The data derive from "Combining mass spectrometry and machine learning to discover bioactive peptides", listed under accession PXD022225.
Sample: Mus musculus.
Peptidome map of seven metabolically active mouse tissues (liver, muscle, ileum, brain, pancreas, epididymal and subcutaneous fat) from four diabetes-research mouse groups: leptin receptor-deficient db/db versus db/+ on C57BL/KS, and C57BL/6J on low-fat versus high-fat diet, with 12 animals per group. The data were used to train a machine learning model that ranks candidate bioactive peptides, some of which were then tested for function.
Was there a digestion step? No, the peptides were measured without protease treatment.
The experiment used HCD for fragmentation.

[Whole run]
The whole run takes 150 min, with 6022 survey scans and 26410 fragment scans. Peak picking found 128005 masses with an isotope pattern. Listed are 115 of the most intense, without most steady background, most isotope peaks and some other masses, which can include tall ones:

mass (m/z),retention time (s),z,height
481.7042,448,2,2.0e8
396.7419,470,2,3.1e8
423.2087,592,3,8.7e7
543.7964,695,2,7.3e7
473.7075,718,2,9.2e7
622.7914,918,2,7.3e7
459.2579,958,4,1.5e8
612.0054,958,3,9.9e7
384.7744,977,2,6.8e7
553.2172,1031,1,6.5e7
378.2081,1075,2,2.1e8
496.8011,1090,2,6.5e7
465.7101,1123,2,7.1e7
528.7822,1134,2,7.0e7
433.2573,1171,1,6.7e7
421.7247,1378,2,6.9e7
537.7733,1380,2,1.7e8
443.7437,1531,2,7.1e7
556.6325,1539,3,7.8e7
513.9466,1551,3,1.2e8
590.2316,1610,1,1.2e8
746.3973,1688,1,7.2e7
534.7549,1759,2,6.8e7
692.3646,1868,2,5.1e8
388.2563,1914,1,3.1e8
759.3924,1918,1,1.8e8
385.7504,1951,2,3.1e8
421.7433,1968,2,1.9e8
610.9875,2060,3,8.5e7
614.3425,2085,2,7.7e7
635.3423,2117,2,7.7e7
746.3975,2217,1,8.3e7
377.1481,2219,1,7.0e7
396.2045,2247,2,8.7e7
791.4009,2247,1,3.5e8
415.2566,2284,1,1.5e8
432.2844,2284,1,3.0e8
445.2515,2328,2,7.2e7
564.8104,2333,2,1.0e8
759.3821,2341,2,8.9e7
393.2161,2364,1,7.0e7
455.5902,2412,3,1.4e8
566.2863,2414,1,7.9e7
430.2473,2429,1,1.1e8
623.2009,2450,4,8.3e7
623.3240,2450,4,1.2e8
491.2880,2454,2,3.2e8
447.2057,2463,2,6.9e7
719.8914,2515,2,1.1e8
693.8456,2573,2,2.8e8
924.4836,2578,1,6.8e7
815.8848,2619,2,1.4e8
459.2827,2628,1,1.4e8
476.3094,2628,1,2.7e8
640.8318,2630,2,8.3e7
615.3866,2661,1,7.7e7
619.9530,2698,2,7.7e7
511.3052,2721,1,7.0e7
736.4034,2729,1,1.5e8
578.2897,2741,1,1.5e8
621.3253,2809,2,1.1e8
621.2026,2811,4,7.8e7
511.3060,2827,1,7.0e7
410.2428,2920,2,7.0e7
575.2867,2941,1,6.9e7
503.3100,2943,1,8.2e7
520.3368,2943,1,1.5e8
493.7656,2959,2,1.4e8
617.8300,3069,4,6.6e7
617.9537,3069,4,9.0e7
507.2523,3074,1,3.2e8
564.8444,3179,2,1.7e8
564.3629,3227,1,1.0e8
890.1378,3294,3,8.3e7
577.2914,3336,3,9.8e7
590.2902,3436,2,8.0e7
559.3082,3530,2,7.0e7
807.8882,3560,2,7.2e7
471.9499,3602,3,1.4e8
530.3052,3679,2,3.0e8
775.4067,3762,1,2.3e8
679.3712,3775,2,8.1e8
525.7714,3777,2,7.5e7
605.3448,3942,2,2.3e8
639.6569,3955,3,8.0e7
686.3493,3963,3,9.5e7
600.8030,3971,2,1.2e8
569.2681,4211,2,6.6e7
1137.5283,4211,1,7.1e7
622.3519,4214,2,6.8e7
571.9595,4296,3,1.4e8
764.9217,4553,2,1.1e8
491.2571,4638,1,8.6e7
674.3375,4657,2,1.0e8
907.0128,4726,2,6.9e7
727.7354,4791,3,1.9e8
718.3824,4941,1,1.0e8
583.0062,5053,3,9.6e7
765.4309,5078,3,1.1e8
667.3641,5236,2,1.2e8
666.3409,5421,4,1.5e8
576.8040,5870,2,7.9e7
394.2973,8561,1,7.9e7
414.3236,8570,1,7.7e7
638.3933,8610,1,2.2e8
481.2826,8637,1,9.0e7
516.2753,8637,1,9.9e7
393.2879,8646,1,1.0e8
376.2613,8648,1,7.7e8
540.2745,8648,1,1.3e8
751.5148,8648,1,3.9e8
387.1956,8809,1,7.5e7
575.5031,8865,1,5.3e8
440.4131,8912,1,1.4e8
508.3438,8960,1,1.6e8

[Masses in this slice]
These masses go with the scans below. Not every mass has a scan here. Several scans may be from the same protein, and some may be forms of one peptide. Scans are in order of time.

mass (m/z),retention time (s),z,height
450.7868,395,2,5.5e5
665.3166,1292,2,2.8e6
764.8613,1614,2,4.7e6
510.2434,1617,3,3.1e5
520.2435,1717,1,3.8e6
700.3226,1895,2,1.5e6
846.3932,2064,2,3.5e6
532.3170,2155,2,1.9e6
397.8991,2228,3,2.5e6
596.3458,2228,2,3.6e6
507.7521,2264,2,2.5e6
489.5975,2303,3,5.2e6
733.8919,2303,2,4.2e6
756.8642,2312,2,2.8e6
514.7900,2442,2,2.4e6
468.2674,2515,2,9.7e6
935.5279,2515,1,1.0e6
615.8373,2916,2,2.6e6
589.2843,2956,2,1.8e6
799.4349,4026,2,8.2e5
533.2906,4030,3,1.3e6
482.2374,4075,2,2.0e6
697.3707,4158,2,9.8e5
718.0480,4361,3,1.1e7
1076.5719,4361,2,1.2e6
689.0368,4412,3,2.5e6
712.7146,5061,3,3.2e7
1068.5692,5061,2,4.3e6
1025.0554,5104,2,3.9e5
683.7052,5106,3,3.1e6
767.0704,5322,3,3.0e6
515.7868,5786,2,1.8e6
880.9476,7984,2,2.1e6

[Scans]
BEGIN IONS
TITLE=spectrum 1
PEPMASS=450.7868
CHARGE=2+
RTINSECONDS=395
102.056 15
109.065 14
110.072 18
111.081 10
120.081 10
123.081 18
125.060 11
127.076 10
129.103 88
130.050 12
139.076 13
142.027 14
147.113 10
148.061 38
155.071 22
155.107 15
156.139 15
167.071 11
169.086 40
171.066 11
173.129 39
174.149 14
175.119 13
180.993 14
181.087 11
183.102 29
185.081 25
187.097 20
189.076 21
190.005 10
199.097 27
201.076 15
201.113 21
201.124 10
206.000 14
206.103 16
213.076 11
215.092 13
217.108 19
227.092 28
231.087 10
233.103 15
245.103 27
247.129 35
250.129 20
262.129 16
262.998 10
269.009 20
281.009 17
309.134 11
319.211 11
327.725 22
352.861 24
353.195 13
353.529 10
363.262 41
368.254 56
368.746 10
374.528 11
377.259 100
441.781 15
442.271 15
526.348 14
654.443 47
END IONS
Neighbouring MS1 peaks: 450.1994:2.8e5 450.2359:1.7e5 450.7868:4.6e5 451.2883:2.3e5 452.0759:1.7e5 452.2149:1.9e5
Top candidate: KARGIKVE (85%) / none of these (15%)
Fragment matches:
mz,ion
148.06,y1
247.13,y2
526.35,b5
654.44,b6
327.73,b6 2+
377.26,b7 2+
130.05,y1-H2O
319.21,b6-NH3 2+
368.25,b7-H2O 2+
368.75,b7-NH3 2+
441.78,parent-H2O 2+
442.27,parent-NH3 2+
102.06,imm(E)

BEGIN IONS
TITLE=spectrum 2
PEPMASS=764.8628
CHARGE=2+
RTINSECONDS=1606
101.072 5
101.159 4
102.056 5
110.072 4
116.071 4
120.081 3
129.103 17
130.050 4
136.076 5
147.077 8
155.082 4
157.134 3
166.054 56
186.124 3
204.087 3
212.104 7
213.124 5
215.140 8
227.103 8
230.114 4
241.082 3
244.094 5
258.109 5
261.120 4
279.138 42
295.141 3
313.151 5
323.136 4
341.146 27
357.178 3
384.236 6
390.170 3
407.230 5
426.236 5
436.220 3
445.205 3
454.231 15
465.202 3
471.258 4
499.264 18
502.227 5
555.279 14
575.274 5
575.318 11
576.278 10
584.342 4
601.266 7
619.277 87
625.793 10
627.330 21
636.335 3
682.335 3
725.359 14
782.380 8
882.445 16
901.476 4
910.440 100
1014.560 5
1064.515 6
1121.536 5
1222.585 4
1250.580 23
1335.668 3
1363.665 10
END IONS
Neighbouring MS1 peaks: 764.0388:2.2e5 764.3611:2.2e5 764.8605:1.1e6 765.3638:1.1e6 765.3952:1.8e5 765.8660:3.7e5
Top candidate: LNRDPEGQPGGELM[Oxidation] (99%)
Fragment matches:
mz,ion
166.05,y1
279.14,y2
465.20,y4
619.28,y6
384.24,b3
499.26,b4
725.36,b6
782.38,b7
910.44,b8
1064.52,b10
1121.54,b11
1250.58,b12
625.79,b12 2+
1363.67,b13
682.34,b13 2+
215.14,y2-CH4SO
390.17,y3-H2O
555.28,y6-CH4SO
601.27,y6-H2O
882.45,a8
1222.59,a12
1335.67,a13
155.08,internal PG
212.10,internal PGG
227.10,internal PE
244.09,internal GGE
341.15,internal PGGE
357.18,internal GGEL
454.23,internal PGGEL
101.07,imm(Q)
102.06,imm(E)

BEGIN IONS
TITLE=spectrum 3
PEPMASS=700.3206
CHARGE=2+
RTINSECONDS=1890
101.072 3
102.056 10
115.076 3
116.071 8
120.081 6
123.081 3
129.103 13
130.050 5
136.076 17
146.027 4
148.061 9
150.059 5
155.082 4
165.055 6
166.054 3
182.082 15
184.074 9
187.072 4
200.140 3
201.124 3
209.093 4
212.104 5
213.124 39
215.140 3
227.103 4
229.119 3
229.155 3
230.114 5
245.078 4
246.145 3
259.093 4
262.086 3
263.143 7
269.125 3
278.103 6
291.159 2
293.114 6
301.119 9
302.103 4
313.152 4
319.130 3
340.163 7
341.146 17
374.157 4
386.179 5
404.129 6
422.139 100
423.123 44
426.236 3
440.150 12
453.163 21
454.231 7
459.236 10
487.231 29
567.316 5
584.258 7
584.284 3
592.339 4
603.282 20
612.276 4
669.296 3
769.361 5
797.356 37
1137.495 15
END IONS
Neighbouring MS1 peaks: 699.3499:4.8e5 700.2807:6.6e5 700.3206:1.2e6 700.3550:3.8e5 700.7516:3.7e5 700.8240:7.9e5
Top candidate: NRDPEGQPGGELM (99%)
Fragment matches:
mz,ion
150.06,y1
263.14,y2
603.28,y6
386.18,b3
612.28,b5
669.30,b6
797.36,b7
1137.50,b11
584.28,a5
769.36,a7
101.07,imm(Q)
102.06,imm(E)

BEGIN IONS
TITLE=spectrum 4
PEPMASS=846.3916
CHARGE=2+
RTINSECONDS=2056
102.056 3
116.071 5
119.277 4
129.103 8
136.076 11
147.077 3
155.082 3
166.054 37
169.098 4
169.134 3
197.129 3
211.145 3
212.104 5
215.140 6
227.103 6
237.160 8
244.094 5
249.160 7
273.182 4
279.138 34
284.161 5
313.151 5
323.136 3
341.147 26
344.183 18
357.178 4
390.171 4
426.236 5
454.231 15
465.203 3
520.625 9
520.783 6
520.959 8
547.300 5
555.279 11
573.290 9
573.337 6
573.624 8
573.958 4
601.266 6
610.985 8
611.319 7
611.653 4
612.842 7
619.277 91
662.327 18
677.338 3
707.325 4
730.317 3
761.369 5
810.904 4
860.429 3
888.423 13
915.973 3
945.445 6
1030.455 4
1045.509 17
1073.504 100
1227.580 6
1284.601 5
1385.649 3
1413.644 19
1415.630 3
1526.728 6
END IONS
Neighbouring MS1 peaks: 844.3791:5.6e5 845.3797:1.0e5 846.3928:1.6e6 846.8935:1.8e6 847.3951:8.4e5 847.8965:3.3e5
Against scan 2, the neutral mass is about 163.06 Da heavier. Shared peaks include that scan's y1, y2, y4 and y6. Moved by the same mass: scan 2's b3 to 547.30 (b4 here), b4 to 662.33 (b5 here), b6 to 888.42 (b7 here), b7 to 945.45 (b8 here), b8 to 1073.50 (b9 here).
Top candidate: YLNRDPEGQPGGELM[Oxidation] (99%)
Fragment matches:
mz,ion
166.05,y1
279.14,y2
465.20,y4
619.28,y6
1030.46,y10
1415.63,y13
547.30,b4
662.33,b5
888.42,b7
945.45,b8
1073.50,b9
1227.58,b11
1284.60,b12
1413.64,b13
707.33,b13 2+
1526.73,b14
215.14,y2-CH4SO
344.18,y3-CH4SO
390.17,y3-H2O
555.28,y6-CH4SO
601.27,y6-H2O
730.32,y7-NH3
249.16,a2
860.43,a7
1045.51,a9
1385.65,a13
155.08,internal PG
212.10,internal PGG
227.10,internal PE
244.09,internal GGE
341.15,internal PGGE
357.18,internal GGEL
454.23,internal PGGEL
102.06,imm(E)
136.08,imm(Y)

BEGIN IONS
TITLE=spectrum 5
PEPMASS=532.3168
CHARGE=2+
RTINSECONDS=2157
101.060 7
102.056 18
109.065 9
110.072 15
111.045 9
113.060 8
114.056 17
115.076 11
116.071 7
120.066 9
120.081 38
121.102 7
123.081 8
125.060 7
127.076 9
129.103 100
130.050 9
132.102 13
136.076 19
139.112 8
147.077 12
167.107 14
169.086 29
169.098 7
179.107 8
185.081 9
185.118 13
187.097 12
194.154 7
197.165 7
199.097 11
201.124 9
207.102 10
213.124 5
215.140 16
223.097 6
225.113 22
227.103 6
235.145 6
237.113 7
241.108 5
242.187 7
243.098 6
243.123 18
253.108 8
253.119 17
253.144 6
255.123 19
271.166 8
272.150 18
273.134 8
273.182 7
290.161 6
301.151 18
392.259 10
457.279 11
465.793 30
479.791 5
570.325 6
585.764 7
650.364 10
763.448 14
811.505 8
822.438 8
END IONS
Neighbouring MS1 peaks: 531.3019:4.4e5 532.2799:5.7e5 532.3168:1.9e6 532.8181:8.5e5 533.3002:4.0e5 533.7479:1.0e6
Top candidate: KLVDKNIFS (85%) / none of these (15%)
Fragment matches:
mz,ion
253.12,y2
822.44,y7
242.19,b2
811.51,b7
479.79,b8 2+
120.08,imm(F)

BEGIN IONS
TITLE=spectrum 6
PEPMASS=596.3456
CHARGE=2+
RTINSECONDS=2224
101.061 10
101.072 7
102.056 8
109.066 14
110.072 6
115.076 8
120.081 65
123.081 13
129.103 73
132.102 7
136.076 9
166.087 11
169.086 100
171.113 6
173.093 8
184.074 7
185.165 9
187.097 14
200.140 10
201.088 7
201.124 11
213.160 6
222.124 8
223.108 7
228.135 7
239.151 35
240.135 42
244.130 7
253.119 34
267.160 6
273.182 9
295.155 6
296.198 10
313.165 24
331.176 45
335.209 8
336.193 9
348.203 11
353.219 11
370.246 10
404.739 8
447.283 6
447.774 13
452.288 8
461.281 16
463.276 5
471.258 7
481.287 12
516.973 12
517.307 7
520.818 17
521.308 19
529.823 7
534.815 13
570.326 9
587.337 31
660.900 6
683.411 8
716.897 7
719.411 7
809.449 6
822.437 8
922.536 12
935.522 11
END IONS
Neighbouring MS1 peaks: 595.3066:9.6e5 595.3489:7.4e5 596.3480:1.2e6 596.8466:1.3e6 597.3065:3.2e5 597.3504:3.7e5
Against scan 5, this peptide measures about 128.06 Da heavier. Recurring here: scan 5's y2 and y7. Moved by the same mass: that scan's b2 to 370.25 (b3 here).
Top candidate: QKLVDKNIFS (90%)
Fragment matches:
mz,ion
253.12,y2
822.44,y7
935.52,y8
370.25,b3
239.15,b2-H2O
240.14,b2-NH3
353.22,b3-NH3
452.29,b4-NH3
348.20,b6-NH3 2+
809.45,b7-NH3
404.74,b7-H2O 2+
922.54,b8-NH3
461.28,b8-H2O 2+
534.82,b9-H2O 2+
101.07,a1
587.34,parent-H2O 2+
471.26,internal DKNI
120.08,imm(F)

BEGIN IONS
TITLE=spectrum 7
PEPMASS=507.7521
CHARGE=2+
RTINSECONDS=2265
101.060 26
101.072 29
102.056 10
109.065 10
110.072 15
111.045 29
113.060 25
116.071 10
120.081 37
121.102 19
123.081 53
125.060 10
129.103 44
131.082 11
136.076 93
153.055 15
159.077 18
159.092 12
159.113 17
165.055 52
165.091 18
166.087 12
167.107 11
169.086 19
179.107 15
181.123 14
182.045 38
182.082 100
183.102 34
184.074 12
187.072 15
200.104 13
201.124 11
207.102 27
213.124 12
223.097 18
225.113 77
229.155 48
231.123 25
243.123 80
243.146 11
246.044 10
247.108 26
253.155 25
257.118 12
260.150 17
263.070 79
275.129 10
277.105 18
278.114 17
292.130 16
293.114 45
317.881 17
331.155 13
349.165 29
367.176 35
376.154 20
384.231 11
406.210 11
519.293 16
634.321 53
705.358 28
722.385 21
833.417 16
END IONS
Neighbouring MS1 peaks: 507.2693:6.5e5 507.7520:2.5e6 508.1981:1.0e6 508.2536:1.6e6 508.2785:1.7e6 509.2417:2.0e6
Top candidate: KNYLDAQY (99%)
Fragment matches:
mz,ion
182.08,y1
243.15,b2
406.21,b3
519.29,b4
260.15,b4 2+
634.32,b5
705.36,b6
833.42,b7
292.13,y2-H2O
293.11,y2-NH3
101.07,imm(Q)
136.08,imm(Y)

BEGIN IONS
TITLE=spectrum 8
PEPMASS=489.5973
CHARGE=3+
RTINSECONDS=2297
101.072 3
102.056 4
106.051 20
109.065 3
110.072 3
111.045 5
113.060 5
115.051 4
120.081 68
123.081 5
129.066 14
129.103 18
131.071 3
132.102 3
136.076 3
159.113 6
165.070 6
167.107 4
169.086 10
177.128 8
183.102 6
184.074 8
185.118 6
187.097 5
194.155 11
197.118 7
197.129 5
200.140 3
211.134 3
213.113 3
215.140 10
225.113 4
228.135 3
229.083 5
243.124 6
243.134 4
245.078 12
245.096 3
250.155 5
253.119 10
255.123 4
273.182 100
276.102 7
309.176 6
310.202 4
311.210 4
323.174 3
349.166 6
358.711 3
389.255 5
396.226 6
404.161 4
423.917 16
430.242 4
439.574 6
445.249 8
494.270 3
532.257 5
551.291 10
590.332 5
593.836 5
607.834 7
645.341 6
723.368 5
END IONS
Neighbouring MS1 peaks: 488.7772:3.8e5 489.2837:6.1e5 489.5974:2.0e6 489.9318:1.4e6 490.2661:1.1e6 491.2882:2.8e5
Top candidate: M[Oxidation]QQKLVDKNIFS (99%)
Fragment matches:
mz,ion
106.05,y1
253.12,y2
723.37,y6
276.10,b2
404.16,b3
532.26,b4
645.34,b5
323.17,b5 2+
494.27,b8 2+
551.29,b9 2+
607.83,b10 2+
590.33,y5-H2O
101.07,imm(Q)
120.08,imm(F)

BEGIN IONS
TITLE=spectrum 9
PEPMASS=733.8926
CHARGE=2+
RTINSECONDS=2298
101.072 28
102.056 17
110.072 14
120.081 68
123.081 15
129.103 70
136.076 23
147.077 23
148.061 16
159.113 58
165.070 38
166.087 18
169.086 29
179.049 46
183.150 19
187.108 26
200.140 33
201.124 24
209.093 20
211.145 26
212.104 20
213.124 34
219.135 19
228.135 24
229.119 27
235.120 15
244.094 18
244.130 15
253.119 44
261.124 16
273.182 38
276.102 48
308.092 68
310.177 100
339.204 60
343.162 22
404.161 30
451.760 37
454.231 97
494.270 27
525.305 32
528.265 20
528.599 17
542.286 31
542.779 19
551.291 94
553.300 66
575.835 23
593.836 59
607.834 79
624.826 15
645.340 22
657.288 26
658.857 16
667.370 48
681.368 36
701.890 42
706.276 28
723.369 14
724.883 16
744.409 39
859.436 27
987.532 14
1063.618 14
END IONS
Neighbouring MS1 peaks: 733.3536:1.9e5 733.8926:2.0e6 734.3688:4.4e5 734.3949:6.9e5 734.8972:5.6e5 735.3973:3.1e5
The same neutral mass as scan 8, at another charge and at about the same time. The peaks in common include scan 8's b2, b3, b5, b8 2+, b9 2+, b10 2+, y2 and y6.
Top candidate: M[Oxidation]QQKLVDKNIFS (99%)
Fragment matches:
mz,ion
253.12,y2
723.37,y6
1063.62,y9
276.10,b2
404.16,b3
645.34,b5
744.41,b6
859.44,b7
987.53,b8
494.27,b8 2+
551.29,b9 2+
607.83,b10 2+
681.37,b11 2+
212.10,b2-CH4SO
542.29,b9-H2O 2+
542.78,b9-NH3 2+
701.89,parent-CH4SO 2+
724.88,parent-H2O 2+
101.07,imm(Q)
120.08,imm(F)

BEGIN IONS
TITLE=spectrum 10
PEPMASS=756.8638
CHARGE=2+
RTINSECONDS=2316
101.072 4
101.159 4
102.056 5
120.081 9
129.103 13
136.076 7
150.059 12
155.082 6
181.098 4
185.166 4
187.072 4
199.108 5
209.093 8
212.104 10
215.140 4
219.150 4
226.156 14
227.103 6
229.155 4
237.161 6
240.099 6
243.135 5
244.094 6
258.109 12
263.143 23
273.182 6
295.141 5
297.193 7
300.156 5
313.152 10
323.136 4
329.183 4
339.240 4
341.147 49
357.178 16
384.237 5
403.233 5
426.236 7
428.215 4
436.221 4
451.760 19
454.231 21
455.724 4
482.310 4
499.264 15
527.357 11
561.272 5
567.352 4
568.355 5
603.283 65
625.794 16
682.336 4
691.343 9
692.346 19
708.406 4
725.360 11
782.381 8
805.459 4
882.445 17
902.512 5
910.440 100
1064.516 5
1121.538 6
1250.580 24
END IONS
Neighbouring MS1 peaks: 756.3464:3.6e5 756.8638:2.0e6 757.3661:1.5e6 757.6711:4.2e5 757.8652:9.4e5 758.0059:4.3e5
Relative to scan 2, this peptide measures about 16.00 Da lighter. The peaks in common include that scan's b6, b7, b8, b10, b11, b12, b12 2+ and b13 2+. Shifted by that mass: that scan's y1 to 150.06, y2 to 263.14, y6 to 603.28.
Top candidate: LNRDPEGQPGGELM (99%)
Fragment matches:
mz,ion
150.06,y1
263.14,y2
603.28,y6
384.24,b3
499.26,b4
725.36,b6
782.38,b7
910.44,b8
455.72,b8 2+
1064.52,b10
1121.54,b11
561.27,b11 2+
1250.58,b12
625.79,b12 2+
682.34,b13 2+
882.45,a8
155.08,internal PG
187.07,internal EG
199.11,internal PE-CO
209.09,internal PE-H2O
212.10,internal PGG
215.14,internal EL-CO
227.10,internal PE
243.14,internal EL
244.09,internal GGE
300.16,internal GEL
341.15,internal PGGE
357.18,internal GGEL
454.23,internal PGGEL
101.07,imm(Q)
102.06,imm(E)

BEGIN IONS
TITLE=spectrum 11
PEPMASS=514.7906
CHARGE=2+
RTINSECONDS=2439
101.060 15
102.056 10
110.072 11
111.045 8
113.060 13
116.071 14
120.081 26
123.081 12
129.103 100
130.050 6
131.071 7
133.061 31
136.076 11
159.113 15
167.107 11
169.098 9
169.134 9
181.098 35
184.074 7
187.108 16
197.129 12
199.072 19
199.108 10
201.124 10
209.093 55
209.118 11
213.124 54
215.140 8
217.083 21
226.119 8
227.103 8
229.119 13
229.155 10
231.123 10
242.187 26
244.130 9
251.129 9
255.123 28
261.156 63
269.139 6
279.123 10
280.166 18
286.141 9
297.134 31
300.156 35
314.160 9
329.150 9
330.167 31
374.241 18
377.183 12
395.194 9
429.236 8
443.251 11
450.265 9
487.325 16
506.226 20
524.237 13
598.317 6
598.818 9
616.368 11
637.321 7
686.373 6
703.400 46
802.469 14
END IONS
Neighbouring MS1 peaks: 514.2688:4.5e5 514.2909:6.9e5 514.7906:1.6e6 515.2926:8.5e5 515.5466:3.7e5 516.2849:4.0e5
Top candidate: EPVSELLKN (99%)
Fragment matches:
mz,ion
133.06,y1
261.16,y2
374.24,y3
487.33,y4
616.37,y5
703.40,y6
802.47,y7
450.27,y8 2+
227.10,b2
244.13,y2-NH3
686.37,y6-NH3
209.09,b2-H2O
395.19,b4-H2O
524.24,b5-H2O
637.32,b6-H2O
102.06,a1
199.11,a2
330.17,internal SEL
429.24,internal VSEL
443.25,internal SELL

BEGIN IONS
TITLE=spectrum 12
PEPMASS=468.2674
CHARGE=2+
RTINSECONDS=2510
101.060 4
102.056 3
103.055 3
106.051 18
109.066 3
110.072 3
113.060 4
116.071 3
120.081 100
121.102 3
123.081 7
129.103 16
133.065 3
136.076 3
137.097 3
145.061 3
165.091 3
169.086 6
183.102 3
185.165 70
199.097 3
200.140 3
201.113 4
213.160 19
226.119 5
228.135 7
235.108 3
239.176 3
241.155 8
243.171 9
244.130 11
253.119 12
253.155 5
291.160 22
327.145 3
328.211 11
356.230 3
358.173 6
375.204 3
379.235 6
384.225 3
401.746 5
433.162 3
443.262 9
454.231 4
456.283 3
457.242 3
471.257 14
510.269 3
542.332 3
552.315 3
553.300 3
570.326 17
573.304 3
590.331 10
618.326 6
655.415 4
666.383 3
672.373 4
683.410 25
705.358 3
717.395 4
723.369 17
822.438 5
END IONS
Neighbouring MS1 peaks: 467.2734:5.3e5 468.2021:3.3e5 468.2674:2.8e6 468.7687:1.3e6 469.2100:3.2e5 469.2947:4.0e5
Relative to scan 5, the neutral mass is about 128.10 Da lighter. Shared peaks include that scan's y2 and y7. Shifted by that mass: scan 5's b7 to 683.41 (b6 here).
Top candidate: LVDKNIFS (99%)
Fragment matches:
mz,ion
106.05,y1
253.12,y2
723.37,y6
822.44,y7
213.16,b2
456.28,b4
570.33,b5
683.41,b6
235.11,y2-H2O
590.33,y5-H2O
705.36,y6-H2O
552.32,b5-H2O
553.30,b5-NH3
666.38,b6-NH3
185.17,a2
542.33,a5
655.42,a6
200.14,internal NI-CO
228.14,internal NI
244.13,internal DK
356.23,internal KNI
358.17,internal DKN
375.20,internal NIF
457.24,internal VDKN
471.26,internal DKNI
120.08,imm(F)

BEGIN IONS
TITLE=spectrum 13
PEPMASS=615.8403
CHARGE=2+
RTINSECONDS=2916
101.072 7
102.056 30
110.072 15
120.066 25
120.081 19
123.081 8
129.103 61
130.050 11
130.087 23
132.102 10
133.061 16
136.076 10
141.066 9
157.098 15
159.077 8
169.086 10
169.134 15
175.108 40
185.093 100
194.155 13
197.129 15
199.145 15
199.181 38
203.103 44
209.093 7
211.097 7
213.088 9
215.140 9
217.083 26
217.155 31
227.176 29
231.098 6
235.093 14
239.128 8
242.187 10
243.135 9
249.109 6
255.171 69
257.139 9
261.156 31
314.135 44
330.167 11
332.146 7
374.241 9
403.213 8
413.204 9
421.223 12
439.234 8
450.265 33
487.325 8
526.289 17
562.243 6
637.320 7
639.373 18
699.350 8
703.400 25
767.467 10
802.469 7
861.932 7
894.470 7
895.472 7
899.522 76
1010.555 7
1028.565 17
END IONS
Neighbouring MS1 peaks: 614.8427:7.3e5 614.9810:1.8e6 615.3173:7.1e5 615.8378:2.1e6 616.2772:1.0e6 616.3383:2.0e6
Relative to scan 11, the neutral mass is about 202.10 Da heavier. Shared peaks include scan 11's y1, y2, y3, y4, y6, y7 and y8 2+.
Top candidate: TTEPVSELLKN (90%)
Fragment matches:
mz,ion
133.06,y1
261.16,y2
374.24,y3
487.33,y4
703.40,y6
802.47,y7
899.52,y8
450.27,y8 2+
1028.57,y9
203.10,b2
332.15,b3
1010.56,y9-H2O
185.09,b2-H2O
314.14,b3-H2O
175.11,a2
330.17,internal SEL
413.20,internal EPVS
526.29,internal PVSEL
639.37,internal PVSELL
102.06,imm(E)

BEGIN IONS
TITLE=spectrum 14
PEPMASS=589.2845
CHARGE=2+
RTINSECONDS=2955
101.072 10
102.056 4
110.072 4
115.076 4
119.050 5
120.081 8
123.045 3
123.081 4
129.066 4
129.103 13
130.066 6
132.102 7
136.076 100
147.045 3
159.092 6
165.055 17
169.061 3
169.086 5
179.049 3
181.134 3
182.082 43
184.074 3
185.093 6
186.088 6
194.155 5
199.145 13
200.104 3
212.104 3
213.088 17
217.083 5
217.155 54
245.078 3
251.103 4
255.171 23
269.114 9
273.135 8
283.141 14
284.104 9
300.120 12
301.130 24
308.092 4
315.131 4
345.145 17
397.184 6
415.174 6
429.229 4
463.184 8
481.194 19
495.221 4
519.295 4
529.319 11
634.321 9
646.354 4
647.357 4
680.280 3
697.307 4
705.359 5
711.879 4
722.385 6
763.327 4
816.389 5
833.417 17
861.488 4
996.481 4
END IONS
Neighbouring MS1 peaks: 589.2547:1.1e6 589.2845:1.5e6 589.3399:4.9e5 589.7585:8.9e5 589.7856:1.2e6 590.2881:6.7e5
Compared with scan 7, the neutral mass is about 163.06 Da heavier. The peaks in common include that scan's b4, b5, b6, b7 and y1.
Top candidate: KNYLDAQYY (99%)
Fragment matches:
mz,ion
182.08,y1
345.15,y2
519.30,b4
634.32,b5
705.36,b6
833.42,b7
996.48,b8
816.39,b7-NH3
315.13,internal DAQ
101.07,imm(Q)
136.08,imm(Y)

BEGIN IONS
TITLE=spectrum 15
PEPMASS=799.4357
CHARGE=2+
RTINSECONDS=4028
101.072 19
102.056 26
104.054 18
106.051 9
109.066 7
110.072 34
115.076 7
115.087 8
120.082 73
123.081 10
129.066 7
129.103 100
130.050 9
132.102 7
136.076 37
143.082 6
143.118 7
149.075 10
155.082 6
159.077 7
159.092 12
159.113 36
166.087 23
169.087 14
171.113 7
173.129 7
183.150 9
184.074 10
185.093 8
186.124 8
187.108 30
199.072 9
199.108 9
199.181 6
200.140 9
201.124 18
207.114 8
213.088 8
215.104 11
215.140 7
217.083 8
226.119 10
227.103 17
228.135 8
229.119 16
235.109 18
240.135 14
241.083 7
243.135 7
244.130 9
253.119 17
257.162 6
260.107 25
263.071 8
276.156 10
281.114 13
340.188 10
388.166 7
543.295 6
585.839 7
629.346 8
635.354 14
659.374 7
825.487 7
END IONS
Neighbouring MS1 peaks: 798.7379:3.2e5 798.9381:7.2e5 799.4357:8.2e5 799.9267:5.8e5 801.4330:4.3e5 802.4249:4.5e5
Top candidate: MQQKLVDKNIFSF (90%)
Fragment matches:
mz,ion
166.09,y1
253.12,y2
260.11,b2
388.17,b3
629.35,b5
543.30,b9 2+
235.11,y2-H2O
101.07,imm(Q)
104.05,imm(M)
120.08,imm(F)

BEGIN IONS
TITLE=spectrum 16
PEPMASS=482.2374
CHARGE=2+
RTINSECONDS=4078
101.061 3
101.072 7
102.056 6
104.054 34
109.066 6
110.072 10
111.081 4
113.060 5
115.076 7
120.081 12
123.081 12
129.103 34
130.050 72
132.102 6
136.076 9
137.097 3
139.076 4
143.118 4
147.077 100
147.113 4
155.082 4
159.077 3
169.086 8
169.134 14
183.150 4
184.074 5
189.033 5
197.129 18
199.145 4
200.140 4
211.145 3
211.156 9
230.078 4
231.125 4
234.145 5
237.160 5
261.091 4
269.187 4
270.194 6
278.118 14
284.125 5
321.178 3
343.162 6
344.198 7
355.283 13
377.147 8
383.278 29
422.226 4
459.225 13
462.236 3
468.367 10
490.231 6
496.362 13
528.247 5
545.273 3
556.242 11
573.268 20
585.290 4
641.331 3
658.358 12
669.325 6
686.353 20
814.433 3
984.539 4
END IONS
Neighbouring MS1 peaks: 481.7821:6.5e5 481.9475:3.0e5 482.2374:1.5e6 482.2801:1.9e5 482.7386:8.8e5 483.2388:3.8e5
Top candidate: PVFDNLMQ (98%)
Fragment matches:
mz,ion
147.08,y1
278.12,y2
197.13,b2
344.20,b3
459.23,b4
573.27,b5
686.35,b6
130.05,y1-NH3
261.09,y2-NH3
556.24,b5-NH3
669.33,b6-NH3
169.13,a2
545.27,a5
658.36,a6
230.08,internal DN
343.16,internal DNL
377.15,internal FDN
490.23,internal FDNL
101.07,imm(Q)
104.05,imm(M)
120.08,imm(F)

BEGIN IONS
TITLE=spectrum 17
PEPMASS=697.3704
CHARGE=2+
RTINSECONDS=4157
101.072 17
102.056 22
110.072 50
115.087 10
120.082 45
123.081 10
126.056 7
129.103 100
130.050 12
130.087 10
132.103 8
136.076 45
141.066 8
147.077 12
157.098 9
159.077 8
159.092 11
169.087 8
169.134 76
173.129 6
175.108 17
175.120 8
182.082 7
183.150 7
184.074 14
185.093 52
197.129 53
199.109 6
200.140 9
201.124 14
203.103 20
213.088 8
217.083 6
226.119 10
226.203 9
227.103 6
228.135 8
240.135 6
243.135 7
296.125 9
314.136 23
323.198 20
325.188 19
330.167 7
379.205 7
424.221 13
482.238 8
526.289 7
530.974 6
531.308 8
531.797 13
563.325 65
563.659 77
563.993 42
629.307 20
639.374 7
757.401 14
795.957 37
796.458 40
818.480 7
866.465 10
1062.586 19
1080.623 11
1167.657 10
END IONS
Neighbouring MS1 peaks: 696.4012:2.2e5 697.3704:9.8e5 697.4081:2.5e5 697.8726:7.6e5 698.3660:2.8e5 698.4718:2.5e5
Against scan 13, the neutral mass is about 163.06 Da heavier. Recurring here: scan 13's b2. Shifted by that mass, divided by the ion's charge: that scan's y1 to 296.13 (y2 here), y2 to 424.22 (y3 here), y6 to 866.47 (y7 here), y8 to 1062.59 (y9 here), y8 2+ to 531.80 (y9 2+ here).
Top candidate: TTEPVSELLKNY (99%)
Fragment matches:
mz,ion
182.08,y1
296.13,y2
424.22,y3
866.47,y7
1062.59,y9
531.80,y9 2+
203.10,b2
185.09,b2-H2O
314.14,b3-H2O
175.11,a2
102.06,imm(E)
136.08,imm(Y)

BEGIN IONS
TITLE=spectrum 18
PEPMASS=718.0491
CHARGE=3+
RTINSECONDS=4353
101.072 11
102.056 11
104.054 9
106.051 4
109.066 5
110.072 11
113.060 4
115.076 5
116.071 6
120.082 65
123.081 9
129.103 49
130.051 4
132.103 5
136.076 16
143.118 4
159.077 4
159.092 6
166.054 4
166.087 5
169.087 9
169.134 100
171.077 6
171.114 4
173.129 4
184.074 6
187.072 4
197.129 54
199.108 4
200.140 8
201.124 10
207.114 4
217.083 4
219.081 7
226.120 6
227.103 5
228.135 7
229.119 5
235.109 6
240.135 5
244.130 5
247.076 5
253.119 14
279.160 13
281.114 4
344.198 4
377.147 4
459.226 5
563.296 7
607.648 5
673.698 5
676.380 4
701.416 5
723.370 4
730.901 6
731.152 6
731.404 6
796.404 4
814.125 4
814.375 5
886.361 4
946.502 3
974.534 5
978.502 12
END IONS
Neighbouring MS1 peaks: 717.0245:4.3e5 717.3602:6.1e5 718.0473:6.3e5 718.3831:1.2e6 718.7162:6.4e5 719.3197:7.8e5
Relative to scan 8, this peptide measures about 685.36 Da heavier. Recurring here: that scan's y1, y2 and y6.
Top candidate: PVFDNLM[Oxidation]QQKLVDKNIFS (90%)
Fragment matches:
mz,ion
106.05,y1
253.12,y2
723.37,y6
978.50,y16 2+
197.13,b2
344.20,b3
459.23,b4
235.11,y2-H2O
946.50,y16-CH4SO 2+
169.13,a2
200.14,internal NL-CO
228.14,internal NL
244.13,internal DK
377.15,internal FDN
101.07,imm(Q)
104.05,imm(M)
120.08,imm(F)

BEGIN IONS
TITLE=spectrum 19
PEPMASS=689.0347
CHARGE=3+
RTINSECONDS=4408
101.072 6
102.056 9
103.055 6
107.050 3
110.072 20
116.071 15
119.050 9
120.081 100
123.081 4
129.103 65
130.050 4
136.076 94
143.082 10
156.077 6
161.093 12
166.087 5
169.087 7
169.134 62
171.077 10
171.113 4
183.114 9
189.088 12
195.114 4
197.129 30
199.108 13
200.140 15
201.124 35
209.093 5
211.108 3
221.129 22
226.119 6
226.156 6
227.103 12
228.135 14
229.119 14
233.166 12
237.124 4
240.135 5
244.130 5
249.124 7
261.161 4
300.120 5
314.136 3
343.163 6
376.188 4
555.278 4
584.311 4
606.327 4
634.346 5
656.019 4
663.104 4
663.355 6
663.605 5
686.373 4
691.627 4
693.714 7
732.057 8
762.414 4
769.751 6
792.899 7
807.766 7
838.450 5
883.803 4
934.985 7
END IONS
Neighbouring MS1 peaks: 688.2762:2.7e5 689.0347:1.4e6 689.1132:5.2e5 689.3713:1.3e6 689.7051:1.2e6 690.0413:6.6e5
Top candidate: PVFDNLM[Oxidation]QQKLVDKNIF (60%) / none of these (40%)
Fragment matches:
mz,ion
166.09,y1
261.16,y4 2+
934.99,y15 2+
197.13,b2
376.19,y3-NH3
169.13,a2
343.16,internal DNL
101.07,imm(Q)
120.08,imm(F)

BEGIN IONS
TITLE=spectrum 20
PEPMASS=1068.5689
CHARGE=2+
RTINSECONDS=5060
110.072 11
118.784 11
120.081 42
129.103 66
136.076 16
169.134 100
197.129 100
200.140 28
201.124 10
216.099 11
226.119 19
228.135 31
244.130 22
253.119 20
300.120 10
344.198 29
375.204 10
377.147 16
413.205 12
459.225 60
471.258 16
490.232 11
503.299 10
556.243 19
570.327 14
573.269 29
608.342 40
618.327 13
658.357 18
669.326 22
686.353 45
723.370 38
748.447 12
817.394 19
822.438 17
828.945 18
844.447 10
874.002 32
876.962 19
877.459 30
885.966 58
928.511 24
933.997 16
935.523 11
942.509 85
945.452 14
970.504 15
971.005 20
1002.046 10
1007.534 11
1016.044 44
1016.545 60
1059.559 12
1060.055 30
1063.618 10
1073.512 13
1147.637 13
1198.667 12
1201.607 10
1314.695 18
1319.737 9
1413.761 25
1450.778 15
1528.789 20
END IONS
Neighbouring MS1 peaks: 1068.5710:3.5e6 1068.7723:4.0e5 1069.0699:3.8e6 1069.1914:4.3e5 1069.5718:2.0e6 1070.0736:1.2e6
Compared with scan 18, this peptide measures about 16.00 Da lighter. The peaks in common include scan 18's b2, b3, b4, y2 and y6. Moved by the same mass, divided by the ion's charge: that scan's y16 2+ to 970.50.
Top candidate: PVFDNLMQQKLVDKNIFS (99%)
Fragment matches:
mz,ion
253.12,y2
608.34,y5
723.37,y6
822.44,y7
935.52,y8
1063.62,y9
1319.74,y11
1450.78,y12
970.50,y16 2+
197.13,b2
344.20,b3
459.23,b4
573.27,b5
686.35,b6
817.39,b7
945.45,b8
1073.51,b9
1201.61,b10
1314.70,b11
1413.76,b12
1528.79,b13
828.95,b14 2+
885.97,b15 2+
942.51,b16 2+
1016.04,b17 2+
556.24,b5-NH3
669.33,b6-NH3
876.96,b15-H2O 2+
877.46,b15-NH3 2+
934.00,b16-NH3 2+
1007.53,b17-NH3 2+
169.13,a2
658.36,a6
1059.56,parent-H2O 2+
1060.06,parent-NH3 2+
200.14,internal NL-CO
228.14,internal NL
244.13,internal DK
375.20,internal NIF
377.15,internal FDN
471.26,internal DKNI
490.23,internal FDNL
503.30,internal KNIF
120.08,imm(F)
971.01,y16 2+ isotope
1016.55,b17 2+ isotope

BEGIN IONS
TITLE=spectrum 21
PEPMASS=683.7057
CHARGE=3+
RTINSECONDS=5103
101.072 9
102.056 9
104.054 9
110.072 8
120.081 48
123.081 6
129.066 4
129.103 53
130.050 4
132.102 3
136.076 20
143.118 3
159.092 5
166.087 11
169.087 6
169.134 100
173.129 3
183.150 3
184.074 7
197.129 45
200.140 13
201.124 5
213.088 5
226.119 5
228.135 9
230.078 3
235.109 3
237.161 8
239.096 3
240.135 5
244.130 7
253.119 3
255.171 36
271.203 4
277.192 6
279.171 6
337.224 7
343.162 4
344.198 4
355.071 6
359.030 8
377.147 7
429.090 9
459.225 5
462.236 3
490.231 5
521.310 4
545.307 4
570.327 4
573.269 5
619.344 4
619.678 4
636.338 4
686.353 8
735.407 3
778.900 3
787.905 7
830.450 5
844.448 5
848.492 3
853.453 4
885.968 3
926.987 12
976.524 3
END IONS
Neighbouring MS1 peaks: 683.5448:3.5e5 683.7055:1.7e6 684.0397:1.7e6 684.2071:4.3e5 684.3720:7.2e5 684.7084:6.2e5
Relative to scan 20, the neutral mass is about 87.03 Da lighter. The peaks in common include scan 20's b2, b3, b4, b5, b6 and b15 2+. Shifted by that mass: scan 20's y2 to 166.09 (y1 here), y5 to 521.31 (y4 here), y6 to 636.34 (y5 here), y7 to 735.41 (y6 here), y8 to 848.49 (y7 here).
Top candidate: PVFDNLMQQKLVDKNIF (99%)
Fragment matches:
mz,ion
166.09,y1
279.17,y2
521.31,y4
636.34,y5
735.41,y6
848.49,y7
853.45,y14 2+
926.99,y15 2+
976.52,y16 2+
197.13,b2
344.20,b3
459.23,b4
573.27,b5
686.35,b6
885.97,b15 2+
844.45,y14-H2O 2+
169.13,a2
200.14,internal NL-CO
228.14,internal NL
230.08,internal DN
244.13,internal DK
343.16,internal DNL
377.15,internal FDN
490.23,internal FDNL
101.07,imm(Q)
104.05,imm(M)
120.08,imm(F)

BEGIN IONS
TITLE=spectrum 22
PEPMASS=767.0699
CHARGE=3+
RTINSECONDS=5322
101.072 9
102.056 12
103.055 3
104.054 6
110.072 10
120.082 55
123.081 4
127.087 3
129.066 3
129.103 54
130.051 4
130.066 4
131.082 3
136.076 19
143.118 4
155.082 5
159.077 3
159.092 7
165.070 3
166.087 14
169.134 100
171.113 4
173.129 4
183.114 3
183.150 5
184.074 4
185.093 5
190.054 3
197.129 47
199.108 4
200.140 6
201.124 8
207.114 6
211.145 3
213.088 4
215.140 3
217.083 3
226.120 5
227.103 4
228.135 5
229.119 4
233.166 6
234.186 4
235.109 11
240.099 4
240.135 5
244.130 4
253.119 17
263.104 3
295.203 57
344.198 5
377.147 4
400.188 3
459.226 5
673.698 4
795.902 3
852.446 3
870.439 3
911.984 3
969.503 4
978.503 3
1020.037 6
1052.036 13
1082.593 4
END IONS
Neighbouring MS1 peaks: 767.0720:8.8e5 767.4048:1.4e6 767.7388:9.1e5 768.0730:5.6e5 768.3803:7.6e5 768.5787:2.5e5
Against scan 18, the neutral mass is about 147.06 Da heavier. Shared peaks include scan 18's b2, b3 and b4. Shifted by that mass, divided by the ion's charge: that scan's y1 to 253.12 (y2 here), y2 to 400.19 (y3 here), y6 to 870.44 (y7 here), y16 2+ to 1052.04 (y17 2+ here).
Top candidate: PVFDNLM[Oxidation]QQKLVDKNIFSF (99%)
Fragment matches:
mz,ion
166.09,y1
253.12,y2
400.19,y3
870.44,y7
969.50,y8
1082.59,y9
978.50,y16 2+
1052.04,y17 2+
197.13,b2
344.20,b3
459.23,b4
235.11,y2-H2O
911.98,y15-H2O 2+
1020.04,y17-CH4SO 2+
169.13,a2
200.14,internal NL-CO
228.14,internal NL
244.13,internal DK
263.10,internal FD
377.15,internal FDN
101.07,imm(Q)
104.05,imm(M)
120.08,imm(F)

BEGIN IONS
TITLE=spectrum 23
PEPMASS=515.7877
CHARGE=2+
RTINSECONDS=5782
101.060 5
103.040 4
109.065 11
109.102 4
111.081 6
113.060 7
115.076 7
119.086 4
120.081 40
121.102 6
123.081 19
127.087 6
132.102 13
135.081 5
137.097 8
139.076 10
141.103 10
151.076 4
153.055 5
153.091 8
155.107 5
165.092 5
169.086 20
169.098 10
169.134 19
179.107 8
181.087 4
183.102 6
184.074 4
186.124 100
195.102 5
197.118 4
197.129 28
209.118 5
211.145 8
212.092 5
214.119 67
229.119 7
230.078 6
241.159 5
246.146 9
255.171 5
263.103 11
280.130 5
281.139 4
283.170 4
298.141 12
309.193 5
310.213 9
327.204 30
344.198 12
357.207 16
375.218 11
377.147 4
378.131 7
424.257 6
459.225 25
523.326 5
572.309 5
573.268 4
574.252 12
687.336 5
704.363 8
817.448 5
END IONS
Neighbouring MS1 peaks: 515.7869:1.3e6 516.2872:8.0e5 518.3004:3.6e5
Top candidate: NVLPVFDNL (95%)
Fragment matches:
mz,ion
132.10,y1
246.15,y2
704.36,y6
817.45,y7
214.12,b2
327.20,b3
424.26,b4
523.33,b5
229.12,y2-NH3
687.34,y6-NH3
309.19,b3-H2O
186.12,a2
169.13,internal PV-CO
197.13,internal PV
211.15,internal LP
230.08,internal DN
263.10,internal FD
310.21,internal VLP
344.20,internal PVF
377.15,internal FDN
459.23,internal PVFD
573.27,internal PVFDN
120.08,imm(F)

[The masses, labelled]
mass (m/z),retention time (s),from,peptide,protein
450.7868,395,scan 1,KARGIKVE,Ctsd
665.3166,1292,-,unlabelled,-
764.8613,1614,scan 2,LNRDPEGQPGGELM[Oxidation],Ctsd
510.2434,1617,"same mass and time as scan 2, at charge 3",LNRDPEGQPGGELM[Oxidation],Ctsd
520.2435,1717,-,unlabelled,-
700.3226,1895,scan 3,NRDPEGQPGGELM,Ctsd
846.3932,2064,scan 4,YLNRDPEGQPGGELM[Oxidation],Ctsd
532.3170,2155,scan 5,KLVDKNIFS,Ctsd
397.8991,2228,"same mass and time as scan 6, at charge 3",QKLVDKNIFS,Ctsd
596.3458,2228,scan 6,QKLVDKNIFS,Ctsd
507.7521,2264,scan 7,KNYLDAQY,Ctsd
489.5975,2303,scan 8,M[Oxidation]QQKLVDKNIFS,Ctsd
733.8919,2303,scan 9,M[Oxidation]QQKLVDKNIFS,Ctsd
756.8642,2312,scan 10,LNRDPEGQPGGELM,Ctsd
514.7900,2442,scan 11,EPVSELLKN,Ctsd
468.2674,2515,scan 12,LVDKNIFS,Ctsd
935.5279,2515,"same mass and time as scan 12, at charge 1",LVDKNIFS,Ctsd
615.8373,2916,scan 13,TTEPVSELLKN,Ctsd
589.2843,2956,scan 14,KNYLDAQYY,Ctsd
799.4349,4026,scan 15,MQQKLVDKNIFSF,Ctsd
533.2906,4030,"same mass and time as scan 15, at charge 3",MQQKLVDKNIFSF,Ctsd
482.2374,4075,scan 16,PVFDNLMQ,Ctsd
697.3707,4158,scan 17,TTEPVSELLKNY,Ctsd
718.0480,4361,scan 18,PVFDNLM[Oxidation]QQKLVDKNIFS,Ctsd
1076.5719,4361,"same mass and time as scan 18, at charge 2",PVFDNLM[Oxidation]QQKLVDKNIFS,Ctsd
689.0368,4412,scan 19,PVFDNLM[Oxidation]QQKLVDKNIF (uncertain),"Ctsd, if the peptide is right"
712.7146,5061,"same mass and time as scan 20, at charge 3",PVFDNLMQQKLVDKNIFS,Ctsd
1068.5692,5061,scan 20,PVFDNLMQQKLVDKNIFS,Ctsd
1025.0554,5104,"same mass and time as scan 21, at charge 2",PVFDNLMQQKLVDKNIF,Ctsd
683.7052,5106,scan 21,PVFDNLMQQKLVDKNIF,Ctsd
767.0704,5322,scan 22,PVFDNLM[Oxidation]QQKLVDKNIFSF,Ctsd
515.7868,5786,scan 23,NVLPVFDNL,Ctsd
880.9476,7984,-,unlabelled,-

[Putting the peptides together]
- Scans 1, 2, 3, 4, 5, 6, 7, 8, 9, 10, 11, 12, 13, 14, 15, 16, 17, 18, 20, 21, 22 and 23: 19 peptides of Cathepsin D (Ctsd, P18242). These scans cover residues 63-80, 166-173 and 208-244 of its 410 residues. Scan 19 may belong here too.